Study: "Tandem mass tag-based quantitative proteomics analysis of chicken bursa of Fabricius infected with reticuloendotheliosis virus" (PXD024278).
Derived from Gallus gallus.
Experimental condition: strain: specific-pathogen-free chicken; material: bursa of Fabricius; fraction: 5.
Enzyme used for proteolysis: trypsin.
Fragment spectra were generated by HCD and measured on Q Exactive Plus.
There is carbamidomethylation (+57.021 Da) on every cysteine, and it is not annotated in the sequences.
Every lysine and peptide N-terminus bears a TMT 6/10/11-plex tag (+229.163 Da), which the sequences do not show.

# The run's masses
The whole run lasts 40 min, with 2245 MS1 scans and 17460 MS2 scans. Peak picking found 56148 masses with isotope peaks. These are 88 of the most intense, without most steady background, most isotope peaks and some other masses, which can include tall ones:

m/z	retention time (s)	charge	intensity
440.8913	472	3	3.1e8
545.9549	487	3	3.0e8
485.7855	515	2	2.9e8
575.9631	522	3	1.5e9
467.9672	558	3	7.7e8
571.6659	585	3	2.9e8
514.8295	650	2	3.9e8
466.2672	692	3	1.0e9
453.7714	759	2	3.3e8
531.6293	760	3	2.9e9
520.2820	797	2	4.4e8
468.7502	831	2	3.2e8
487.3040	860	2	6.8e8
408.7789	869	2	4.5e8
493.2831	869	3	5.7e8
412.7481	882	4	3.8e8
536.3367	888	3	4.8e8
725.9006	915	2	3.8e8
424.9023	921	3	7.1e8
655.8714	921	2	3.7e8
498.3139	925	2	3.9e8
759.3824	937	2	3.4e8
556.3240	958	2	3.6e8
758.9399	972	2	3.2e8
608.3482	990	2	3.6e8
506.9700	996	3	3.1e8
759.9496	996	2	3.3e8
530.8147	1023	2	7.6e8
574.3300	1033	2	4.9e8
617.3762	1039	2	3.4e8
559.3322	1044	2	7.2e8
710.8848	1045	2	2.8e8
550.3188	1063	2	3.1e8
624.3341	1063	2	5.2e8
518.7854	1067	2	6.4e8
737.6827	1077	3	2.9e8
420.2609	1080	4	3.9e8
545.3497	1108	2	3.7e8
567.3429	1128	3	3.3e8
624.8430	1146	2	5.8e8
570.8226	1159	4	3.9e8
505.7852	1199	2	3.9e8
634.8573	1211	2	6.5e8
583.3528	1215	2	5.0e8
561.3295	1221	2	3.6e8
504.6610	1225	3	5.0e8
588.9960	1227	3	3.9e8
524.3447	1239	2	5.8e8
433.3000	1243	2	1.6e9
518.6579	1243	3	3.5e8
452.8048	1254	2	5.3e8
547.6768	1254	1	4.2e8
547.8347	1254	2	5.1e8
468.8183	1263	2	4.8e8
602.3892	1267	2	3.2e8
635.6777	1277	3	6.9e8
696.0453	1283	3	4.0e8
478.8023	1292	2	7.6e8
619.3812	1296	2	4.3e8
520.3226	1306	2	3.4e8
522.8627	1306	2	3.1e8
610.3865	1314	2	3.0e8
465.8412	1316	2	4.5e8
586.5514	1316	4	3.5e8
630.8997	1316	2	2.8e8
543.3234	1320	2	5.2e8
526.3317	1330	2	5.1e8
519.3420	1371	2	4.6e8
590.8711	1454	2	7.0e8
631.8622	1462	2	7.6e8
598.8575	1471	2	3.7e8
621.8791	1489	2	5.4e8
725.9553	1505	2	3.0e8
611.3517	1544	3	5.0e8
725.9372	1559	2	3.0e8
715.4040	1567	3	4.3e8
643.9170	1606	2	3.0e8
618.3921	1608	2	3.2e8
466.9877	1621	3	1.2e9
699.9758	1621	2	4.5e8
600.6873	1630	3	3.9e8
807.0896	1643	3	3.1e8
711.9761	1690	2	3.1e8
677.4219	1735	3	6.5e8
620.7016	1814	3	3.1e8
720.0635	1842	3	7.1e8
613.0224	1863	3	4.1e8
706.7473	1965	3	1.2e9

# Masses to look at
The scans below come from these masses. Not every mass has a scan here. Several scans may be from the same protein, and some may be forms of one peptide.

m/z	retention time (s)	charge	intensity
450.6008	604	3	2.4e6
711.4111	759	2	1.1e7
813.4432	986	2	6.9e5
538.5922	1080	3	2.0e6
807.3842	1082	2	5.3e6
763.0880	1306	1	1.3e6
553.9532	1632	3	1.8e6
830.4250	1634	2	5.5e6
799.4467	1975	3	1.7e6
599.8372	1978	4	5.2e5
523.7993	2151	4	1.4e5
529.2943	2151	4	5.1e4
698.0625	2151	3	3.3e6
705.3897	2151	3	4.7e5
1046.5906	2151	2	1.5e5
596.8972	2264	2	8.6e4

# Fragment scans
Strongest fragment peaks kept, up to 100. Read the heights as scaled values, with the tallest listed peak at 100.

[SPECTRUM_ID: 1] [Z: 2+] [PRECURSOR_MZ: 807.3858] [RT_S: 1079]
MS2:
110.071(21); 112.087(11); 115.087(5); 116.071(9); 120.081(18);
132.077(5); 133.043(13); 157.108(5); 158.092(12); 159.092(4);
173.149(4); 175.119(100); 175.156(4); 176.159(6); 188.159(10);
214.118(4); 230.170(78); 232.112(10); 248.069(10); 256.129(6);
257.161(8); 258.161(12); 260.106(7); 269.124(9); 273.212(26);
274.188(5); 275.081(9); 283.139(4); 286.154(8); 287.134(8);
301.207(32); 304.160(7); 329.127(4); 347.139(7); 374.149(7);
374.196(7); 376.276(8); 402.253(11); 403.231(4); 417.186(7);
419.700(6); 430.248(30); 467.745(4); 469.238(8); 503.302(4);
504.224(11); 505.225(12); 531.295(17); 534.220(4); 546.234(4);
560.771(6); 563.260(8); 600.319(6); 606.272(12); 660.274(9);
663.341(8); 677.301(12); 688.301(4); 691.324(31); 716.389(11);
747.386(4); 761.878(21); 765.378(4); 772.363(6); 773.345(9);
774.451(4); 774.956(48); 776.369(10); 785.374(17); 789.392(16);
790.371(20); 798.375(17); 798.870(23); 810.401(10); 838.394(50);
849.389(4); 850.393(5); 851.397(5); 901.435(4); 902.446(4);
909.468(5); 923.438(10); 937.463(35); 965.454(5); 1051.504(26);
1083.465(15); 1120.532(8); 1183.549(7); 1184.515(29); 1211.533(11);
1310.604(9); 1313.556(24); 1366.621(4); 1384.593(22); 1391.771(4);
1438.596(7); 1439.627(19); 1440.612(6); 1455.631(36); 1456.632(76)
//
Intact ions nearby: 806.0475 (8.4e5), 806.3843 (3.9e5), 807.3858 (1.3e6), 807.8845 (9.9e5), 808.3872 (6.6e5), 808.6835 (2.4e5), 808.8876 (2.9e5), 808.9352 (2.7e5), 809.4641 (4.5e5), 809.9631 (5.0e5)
Match: AETCFVNCVER
Assignment confidence: 99%
Identified fragments: immonium R-17 = 112.087, immonium F = 120.081, immonium C(cam) = 133.043, y1-18 = 157.108, y1-17 = 158.092, y1 = 175.119, int(VN) = 214.118, whole tag = 230.170, int(CV-28) = 232.112, int(CV) = 260.106, a1 = 273.212, int(NC) = 275.081, y2-18 = 286.154, y2-17 = 287.134, b1 = 301.207, y2 = 304.160, int(VNC) = 374.149, a2 = 402.253, y3 = 403.231, b2 = 430.248, a3 = 503.302, b3 = 531.295, y4-17 = 546.234, y4 = 563.260, y5-17 = 660.274, y5 = 677.301, b4 = 691.324, y6 = 776.369, precursor-18^2+ = 798.375, precursor-17^2+ = 798.870, a5 = 810.401, b5 = 838.394, a6 = 909.468, y7 = 923.438, b6 = 937.463, b7 = 1051.504, y8 = 1083.465, y9 = 1184.515, b8 = 1211.533, b9 = 1310.604, y10 = 1313.556

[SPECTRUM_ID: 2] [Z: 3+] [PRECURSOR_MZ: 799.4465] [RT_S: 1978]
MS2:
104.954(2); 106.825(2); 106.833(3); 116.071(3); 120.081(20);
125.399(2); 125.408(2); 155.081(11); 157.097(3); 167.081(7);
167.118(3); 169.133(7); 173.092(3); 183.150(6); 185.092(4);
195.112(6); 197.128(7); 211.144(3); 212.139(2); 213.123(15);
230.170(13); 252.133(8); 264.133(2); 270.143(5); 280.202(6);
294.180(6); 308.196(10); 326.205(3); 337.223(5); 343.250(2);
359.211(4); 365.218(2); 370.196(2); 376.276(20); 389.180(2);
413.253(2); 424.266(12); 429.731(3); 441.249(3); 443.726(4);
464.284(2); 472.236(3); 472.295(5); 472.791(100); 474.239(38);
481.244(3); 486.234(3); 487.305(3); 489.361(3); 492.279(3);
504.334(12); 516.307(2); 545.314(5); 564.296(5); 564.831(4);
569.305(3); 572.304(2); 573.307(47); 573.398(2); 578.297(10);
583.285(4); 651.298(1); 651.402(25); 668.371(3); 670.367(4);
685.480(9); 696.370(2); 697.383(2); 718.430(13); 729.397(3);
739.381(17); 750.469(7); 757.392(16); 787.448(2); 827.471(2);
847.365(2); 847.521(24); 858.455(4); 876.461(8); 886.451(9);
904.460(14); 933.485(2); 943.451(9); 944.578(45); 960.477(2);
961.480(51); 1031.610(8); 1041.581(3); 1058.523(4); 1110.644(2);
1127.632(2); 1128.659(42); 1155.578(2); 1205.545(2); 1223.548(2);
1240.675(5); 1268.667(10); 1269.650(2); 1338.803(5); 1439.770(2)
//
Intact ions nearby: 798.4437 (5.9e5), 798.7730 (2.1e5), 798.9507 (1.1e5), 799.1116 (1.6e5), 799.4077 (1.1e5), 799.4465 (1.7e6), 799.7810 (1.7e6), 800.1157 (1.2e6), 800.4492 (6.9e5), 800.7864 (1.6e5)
Match: EDVPSFGPPLPSPPVFQK
Assignment confidence: 99%
Identified fragments: immonium F = 120.081, int(GP) = 155.081, int(PS-28) = 157.097, int(PS-18) = 167.081, int(PP-28) = 167.118, int(VP-28) = 169.133, int(PL-28) = 183.150, int(PS) = 185.092, int(PP) = 195.112, int(VP) = 197.128, int(PL) = 211.144, whole tag = 230.170, int(GPP) = 252.133, int(PPV) = 294.180, int(PPL) = 308.196, y3^2+ = 326.205, b1 = 359.211, int(GPPL) = 365.218, y1 = 376.276, int(PSFG) = 389.180, y5^2+ = 424.266, int(PPVF) = 441.249, y6-17^2+ = 464.284, y6^2+ = 472.791, b2 = 474.239, int(PSFGP) = 486.234, y2-17 = 487.305, int(PPLPS) = 492.279, y2 = 504.334, y7^2+ = 516.307, a3 = 545.314, y8^2+ = 564.831, int(PPVFQ) = 569.305, b3 = 573.307, int(PSFGPP) = 583.285, y3 = 651.402, b4 = 670.367, y11^2+ = 718.430, a5 = 729.397, b5-18 = 739.381, y4 = 750.469, b5 = 757.392, y5 = 847.521, a6 = 876.461, b6-18 = 886.451, b6 = 904.460, a7 = 933.485, y6 = 944.578, b7 = 961.480, y7 = 1031.610, b8 = 1058.523, y8-18 = 1110.644, y8 = 1128.659, b9 = 1155.578, a10 = 1240.675, b10 = 1268.667, y10 = 1338.803

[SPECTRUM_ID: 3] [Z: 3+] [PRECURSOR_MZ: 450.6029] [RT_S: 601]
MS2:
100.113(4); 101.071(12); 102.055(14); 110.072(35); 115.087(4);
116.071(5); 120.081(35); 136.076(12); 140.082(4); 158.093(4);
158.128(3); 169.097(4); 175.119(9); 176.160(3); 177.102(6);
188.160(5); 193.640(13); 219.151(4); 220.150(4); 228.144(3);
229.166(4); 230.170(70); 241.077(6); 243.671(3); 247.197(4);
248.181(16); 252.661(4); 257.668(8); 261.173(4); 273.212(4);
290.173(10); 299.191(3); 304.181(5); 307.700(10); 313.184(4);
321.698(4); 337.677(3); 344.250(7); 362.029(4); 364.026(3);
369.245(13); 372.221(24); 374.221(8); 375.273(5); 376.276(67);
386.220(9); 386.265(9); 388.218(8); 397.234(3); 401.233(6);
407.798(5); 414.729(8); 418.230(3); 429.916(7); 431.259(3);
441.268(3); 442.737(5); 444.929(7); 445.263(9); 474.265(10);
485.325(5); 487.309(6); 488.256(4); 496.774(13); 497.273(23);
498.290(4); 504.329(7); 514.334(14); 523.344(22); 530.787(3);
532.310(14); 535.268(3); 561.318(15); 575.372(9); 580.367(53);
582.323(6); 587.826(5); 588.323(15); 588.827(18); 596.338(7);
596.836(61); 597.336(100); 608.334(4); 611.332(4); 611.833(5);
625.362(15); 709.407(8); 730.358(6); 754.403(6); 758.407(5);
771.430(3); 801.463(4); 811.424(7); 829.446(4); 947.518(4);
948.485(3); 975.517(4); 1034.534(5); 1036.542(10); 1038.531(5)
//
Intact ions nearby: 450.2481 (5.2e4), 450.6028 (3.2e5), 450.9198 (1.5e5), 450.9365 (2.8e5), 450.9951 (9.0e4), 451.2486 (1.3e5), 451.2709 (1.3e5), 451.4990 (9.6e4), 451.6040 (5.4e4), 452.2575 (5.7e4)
Match: RYPEAQK
Assignment confidence: 65%
Identified fragments: immonium Q = 101.071, immonium E = 102.055, immonium Y = 136.076, b1^2+ = 193.640, whole tag = 230.170, y1 = 376.276, b1 = 386.265, b4^2+ = 388.218, y5^2+ = 401.233, b5-18^2+ = 414.729, precursor-17^3+ = 444.929, precursor-17^3+ M+1 = 445.263, y6-17^2+ = 474.265, y2-17 = 487.309, y2 = 504.329, b2-17 = 532.310, y3 = 575.372, b4-17 = 758.407, y5 = 801.463, b5-17 = 829.446, y6-17 = 947.518

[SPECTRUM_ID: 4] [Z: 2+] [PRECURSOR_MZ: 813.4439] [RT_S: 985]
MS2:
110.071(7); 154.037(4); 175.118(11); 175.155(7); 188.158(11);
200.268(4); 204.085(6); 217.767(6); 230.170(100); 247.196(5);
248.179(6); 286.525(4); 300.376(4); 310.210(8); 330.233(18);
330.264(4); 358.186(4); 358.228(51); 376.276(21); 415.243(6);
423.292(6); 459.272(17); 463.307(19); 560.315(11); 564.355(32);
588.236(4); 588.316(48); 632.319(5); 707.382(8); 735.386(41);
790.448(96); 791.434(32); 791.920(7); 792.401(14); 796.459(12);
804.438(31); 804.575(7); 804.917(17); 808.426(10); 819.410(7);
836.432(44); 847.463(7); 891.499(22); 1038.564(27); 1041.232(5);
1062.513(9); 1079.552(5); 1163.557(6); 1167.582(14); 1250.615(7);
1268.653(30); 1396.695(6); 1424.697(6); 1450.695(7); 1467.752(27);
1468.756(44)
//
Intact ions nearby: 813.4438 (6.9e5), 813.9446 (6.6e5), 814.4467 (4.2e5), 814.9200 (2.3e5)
Match: QTEFTPETSK
Assignment confidence: 99%
Identified fragments: whole tag = 230.170, a1 = 330.233, b1 = 358.228, y1 = 376.276, b2 = 459.272, y2 = 463.307, y3 = 564.355, b3 = 588.316, b4 = 735.386, y5 = 790.448, precursor-18^2+ = 804.438, b5-17 = 819.410, b5 = 836.432, y6 = 891.499, y7 = 1038.564, b9 = 1250.615, y9 = 1268.653

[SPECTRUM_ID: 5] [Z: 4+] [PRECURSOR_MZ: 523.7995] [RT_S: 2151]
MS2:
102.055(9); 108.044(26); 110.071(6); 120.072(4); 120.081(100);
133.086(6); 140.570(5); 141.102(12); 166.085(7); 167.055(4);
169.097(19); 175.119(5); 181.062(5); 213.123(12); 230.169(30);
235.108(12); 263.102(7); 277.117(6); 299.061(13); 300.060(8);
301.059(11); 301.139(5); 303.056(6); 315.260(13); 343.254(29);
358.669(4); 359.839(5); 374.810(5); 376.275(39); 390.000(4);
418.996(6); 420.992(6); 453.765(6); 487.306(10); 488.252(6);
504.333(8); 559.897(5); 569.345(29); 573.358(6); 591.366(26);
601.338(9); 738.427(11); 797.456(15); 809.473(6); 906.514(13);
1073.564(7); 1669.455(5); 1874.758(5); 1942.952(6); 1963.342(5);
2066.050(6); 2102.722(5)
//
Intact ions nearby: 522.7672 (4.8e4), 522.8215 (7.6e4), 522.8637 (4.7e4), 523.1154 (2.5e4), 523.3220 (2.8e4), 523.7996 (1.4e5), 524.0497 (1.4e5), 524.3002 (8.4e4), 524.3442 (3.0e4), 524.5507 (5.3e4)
Match: IPELDFEIPAFSQK
Assignment confidence: 99%
Identified fragments: immonium E = 102.055, immonium F = 120.081, int(PA-28) = 141.102, int(PA) = 169.097, whole tag = 230.169, int(FS) = 235.108, int(DF) = 263.102, int(FE) = 277.117, a1 = 315.260, b1 = 343.254, y1 = 376.275, y6^2+ = 453.765, y2-17 = 487.306, y2 = 504.333, b3 = 569.345, y3-18 = 573.358, y3 = 591.366, y4 = 738.427, b5 = 797.456, y5 = 809.473, y6 = 906.514, b7 = 1073.564

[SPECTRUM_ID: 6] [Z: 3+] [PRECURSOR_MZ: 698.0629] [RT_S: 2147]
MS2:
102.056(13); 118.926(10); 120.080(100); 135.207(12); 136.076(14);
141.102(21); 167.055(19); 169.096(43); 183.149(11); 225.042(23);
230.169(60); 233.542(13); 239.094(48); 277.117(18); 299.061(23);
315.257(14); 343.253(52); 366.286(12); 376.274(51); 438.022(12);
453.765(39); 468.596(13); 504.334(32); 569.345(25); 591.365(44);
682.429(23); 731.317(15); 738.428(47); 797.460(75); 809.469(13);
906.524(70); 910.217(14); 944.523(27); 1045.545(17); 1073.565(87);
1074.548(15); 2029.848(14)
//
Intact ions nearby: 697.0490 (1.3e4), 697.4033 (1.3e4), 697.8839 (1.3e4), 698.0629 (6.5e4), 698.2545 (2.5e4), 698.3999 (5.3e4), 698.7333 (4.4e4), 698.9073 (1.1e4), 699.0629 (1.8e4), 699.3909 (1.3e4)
The same neutral mass as scan 5, in a different charge state and at about the same time. Recurring here: that scan's b7, y1, y2, y3, y4, y5, y6 and y6^2+.
Match: IPELDFEIPAFSQK
Assignment confidence: 99%
Identified fragments: immonium E = 102.056, immonium F = 120.080, int(PA-28) = 141.102, int(PA) = 169.096, whole tag = 230.169, int(FE) = 277.117, a1 = 315.257, b1 = 343.253, y1 = 376.274, y6^2+ = 453.765, y2 = 504.334, b3 = 569.345, y3 = 591.365, b4 = 682.429, int(PELDFE) = 731.317, y4 = 738.428, b5 = 797.460, y5 = 809.469, y6 = 906.524, b6 = 944.523, b7 = 1073.565

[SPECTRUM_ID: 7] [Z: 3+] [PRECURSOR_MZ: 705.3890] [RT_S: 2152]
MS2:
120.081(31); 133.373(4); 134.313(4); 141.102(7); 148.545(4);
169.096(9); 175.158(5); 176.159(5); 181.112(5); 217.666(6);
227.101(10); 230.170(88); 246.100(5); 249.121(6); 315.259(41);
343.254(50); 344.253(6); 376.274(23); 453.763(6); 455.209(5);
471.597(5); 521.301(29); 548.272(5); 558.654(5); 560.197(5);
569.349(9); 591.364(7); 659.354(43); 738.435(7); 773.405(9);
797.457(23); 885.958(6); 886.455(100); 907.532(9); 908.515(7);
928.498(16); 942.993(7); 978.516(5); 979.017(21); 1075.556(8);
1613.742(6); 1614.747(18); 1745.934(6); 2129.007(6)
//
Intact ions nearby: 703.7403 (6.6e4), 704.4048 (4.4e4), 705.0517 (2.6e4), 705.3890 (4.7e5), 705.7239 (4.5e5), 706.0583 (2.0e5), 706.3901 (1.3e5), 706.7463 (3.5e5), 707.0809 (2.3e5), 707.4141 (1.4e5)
Compared with scan 5, this peptide measures about 21.98 Da heavier. The peaks in common include that scan's b1, b3, b5, y1, y3, y4 and y6^2+.
Match: IPELDFEIPAFSQK + a sodium ion in place of a proton (+21.982 Da) (site open)
Assignment confidence: 90%
Identified fragments: immonium F = 120.081, int(PA-28) = 141.102, int(PA) = 169.096, int(PE) = 227.101, whole tag = 230.170, a1 = 315.259, b1 = 343.254, y1 = 376.274, y6^2+ = 453.763, int(PELD) = 455.209, b3 = 569.349, y3 = 591.364, y9^2+ = 659.354, y4 = 738.435, y11^2+ = 773.405, b5 = 797.457, y13^2+ = 886.455

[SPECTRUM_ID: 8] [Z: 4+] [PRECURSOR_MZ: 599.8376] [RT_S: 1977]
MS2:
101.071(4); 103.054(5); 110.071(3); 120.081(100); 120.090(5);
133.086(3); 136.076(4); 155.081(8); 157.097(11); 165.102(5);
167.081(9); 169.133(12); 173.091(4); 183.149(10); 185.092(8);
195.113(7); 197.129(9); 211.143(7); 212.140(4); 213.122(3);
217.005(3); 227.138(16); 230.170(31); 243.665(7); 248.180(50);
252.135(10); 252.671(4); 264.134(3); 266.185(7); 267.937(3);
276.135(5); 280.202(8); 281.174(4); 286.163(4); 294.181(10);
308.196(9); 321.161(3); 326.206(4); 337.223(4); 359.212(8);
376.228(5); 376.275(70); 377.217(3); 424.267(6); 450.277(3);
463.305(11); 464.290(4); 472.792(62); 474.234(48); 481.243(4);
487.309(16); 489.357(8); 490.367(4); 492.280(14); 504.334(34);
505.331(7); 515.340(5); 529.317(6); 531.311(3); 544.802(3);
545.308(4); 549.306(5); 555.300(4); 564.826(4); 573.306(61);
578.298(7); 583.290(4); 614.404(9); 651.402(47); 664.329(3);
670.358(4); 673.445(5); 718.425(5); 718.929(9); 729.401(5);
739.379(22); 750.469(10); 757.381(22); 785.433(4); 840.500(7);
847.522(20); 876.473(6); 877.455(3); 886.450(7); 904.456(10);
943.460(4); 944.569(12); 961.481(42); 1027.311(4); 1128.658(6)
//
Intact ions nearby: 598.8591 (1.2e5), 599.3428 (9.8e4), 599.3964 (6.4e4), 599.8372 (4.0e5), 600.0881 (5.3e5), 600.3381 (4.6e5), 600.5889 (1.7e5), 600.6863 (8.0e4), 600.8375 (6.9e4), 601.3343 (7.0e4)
Same neutral mass as scan 2, in a different charge state and at about the same time. Shared peaks include scan 2's y4, y5, y5^2+, y6, y6^2+, y8, y8^2+ and y11^2+.
Match: EDVPSFGPPLPSPPVFQK
Assignment confidence: 99%
Identified fragments: immonium Q = 101.071, immonium F = 120.081, int(GP) = 155.081, int(PS-28) = 157.097, int(PS-18) = 167.081, int(VP-28) = 169.133, int(PL-28) = 183.149, int(PS) = 185.092, int(PP) = 195.113, int(VP) = 197.129, int(PL) = 211.143, whole tag = 230.170, int(GPP) = 252.135, y2^2+ = 252.671, int(FQ) = 276.135, int(PPV) = 294.181, int(PPL) = 308.196, y3^2+ = 326.206, b1 = 359.212, y1 = 376.275, y5^2+ = 424.267, y6^2+ = 472.792, b2 = 474.234, y2-17 = 487.309, int(PPLPS) = 492.280, y2 = 504.334, a3 = 545.308, b3-18 = 555.300, y8^2+ = 564.826, b3 = 573.306, int(PSFGPP) = 583.290, y3 = 651.402, b4 = 670.358, y11^2+ = 718.425, y11^2+ M+1 = 718.929, a5 = 729.401, b5-18 = 739.379, y4 = 750.469, b5 = 757.381, y5 = 847.522, b6-18 = 886.450, b6 = 904.456, b7-18 = 943.460, y6 = 944.569, b7 = 961.481, y8 = 1128.658

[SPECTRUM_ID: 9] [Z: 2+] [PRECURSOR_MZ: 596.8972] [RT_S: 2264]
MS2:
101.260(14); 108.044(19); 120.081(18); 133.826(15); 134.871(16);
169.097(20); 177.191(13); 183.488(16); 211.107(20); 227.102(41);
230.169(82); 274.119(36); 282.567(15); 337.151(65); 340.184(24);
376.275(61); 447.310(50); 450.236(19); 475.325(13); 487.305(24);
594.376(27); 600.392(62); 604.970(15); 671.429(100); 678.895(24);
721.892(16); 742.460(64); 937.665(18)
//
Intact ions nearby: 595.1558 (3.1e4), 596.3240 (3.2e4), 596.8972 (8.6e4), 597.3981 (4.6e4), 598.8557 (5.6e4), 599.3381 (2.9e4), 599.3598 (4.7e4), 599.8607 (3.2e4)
Match: no reliable match

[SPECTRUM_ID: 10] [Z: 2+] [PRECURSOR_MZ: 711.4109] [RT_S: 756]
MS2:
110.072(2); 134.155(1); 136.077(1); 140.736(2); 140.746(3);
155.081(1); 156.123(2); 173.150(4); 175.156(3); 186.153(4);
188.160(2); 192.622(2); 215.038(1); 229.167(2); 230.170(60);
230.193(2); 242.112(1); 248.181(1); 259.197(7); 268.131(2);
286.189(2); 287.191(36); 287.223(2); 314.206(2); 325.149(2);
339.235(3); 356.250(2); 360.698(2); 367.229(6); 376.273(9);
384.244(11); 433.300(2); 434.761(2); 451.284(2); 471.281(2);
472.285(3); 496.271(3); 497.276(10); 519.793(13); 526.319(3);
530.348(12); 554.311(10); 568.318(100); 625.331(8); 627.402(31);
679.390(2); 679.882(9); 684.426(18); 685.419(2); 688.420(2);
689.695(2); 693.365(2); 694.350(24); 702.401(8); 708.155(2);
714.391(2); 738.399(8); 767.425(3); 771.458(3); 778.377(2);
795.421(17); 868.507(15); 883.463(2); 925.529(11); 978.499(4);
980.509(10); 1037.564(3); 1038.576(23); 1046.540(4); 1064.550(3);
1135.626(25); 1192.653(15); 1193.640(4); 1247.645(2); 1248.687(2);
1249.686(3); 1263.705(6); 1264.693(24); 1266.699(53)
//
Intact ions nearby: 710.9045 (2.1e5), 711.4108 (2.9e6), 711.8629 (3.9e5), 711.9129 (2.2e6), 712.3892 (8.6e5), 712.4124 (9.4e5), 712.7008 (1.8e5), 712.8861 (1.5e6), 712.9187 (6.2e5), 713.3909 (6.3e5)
Match: not identified

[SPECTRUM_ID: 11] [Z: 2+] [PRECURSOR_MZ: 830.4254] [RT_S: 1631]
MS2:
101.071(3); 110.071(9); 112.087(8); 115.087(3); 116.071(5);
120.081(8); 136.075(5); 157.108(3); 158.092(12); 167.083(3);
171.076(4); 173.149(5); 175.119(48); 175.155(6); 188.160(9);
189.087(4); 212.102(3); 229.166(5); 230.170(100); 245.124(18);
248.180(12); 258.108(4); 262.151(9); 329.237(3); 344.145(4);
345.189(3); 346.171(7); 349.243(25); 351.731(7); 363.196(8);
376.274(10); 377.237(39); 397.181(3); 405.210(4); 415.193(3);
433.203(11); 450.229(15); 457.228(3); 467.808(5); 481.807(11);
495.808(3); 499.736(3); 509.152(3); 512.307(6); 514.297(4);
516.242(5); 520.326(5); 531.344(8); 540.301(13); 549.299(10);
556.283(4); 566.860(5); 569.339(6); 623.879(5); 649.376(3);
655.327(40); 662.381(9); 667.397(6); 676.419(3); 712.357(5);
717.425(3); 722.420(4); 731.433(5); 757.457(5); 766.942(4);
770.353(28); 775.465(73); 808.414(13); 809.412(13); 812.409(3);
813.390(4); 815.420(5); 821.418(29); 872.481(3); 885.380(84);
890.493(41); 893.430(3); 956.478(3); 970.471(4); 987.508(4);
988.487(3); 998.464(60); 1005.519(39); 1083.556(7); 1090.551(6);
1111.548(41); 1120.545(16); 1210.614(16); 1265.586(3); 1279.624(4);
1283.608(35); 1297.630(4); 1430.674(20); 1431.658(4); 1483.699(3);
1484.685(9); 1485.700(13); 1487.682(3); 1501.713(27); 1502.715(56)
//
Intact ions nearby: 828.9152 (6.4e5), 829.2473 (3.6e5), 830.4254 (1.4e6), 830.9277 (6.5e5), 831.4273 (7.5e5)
Match: FYDDDLLVSTSR
Assignment confidence: 99%
Identified fragments: immonium R-17 = 112.087, immonium F = 120.081, immonium Y = 136.075, y1-18 = 157.108, y1-17 = 158.092, int(ST-18) = 171.076, y1 = 175.119, int(ST) = 189.087, whole tag = 230.170, y2-17 = 245.124, y2 = 262.151, int(DDL) = 344.145, y3-18 = 345.189, y3-17 = 346.171, a1 = 349.243, y3 = 363.196, b1 = 377.237, y4-17 = 433.203, y4 = 450.229, int(DDLL) = 457.228, int(YDDD) = 509.152, a2 = 512.307, b2 = 540.301, y5 = 549.299, b3 = 655.327, y6 = 662.381, y7-18 = 757.457, b4 = 770.353, y7 = 775.465, precursor-18^2+ = 821.418, y8-18 = 872.481, b5 = 885.380, y8 = 890.493, a6 = 970.471, y9-18 = 987.508, y9-17 = 988.487, b6 = 998.464, y9 = 1005.519, a7 = 1083.556, b7 = 1111.548, y10 = 1120.545, b8 = 1210.614, y11 = 1283.608

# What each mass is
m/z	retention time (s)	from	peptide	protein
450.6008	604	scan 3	RYPEAQK (uncertain)	PSMD3, if the peptide is right
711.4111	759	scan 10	unassigned	-
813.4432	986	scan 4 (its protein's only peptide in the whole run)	QTEFTPETSK	ARL14EP (rests on one peptide)
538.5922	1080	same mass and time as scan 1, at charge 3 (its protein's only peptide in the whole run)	AETCFVNCVER	TIMM8A (rests on one peptide)
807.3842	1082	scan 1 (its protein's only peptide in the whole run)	AETCFVNCVER	TIMM8A (rests on one peptide)
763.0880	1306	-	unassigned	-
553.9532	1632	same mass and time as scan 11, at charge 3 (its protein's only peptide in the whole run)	FYDDDLLVSTSR	PDE6D (rests on one peptide)
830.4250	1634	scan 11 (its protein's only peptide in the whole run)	FYDDDLLVSTSR	PDE6D (rests on one peptide)
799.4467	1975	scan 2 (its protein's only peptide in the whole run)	EDVPSFGPPLPSPPVFQK	RAP1GAP2 (rests on one peptide)
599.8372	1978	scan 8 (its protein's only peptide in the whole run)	EDVPSFGPPLPSPPVFQK	RAP1GAP2 (rests on one peptide)
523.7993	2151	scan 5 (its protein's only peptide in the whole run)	IPELDFEIPAFSQK	ZPR1 (rests on one peptide)
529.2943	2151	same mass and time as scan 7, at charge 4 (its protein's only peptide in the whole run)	IPELDFEIPAFSQK, carrying a sodium ion in place of a proton (+21.982 Da) at an undetermined site	ZPR1 (rests on one peptide)
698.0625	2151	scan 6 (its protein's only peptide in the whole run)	IPELDFEIPAFSQK	ZPR1 (rests on one peptide)
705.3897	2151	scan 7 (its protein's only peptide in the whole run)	IPELDFEIPAFSQK plus a sodium ion in place of a proton (+21.982 Da), site not determined	ZPR1 (rests on one peptide)
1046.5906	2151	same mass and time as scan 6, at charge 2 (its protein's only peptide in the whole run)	IPELDFEIPAFSQK	ZPR1 (rests on one peptide)
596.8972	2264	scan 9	unassigned	-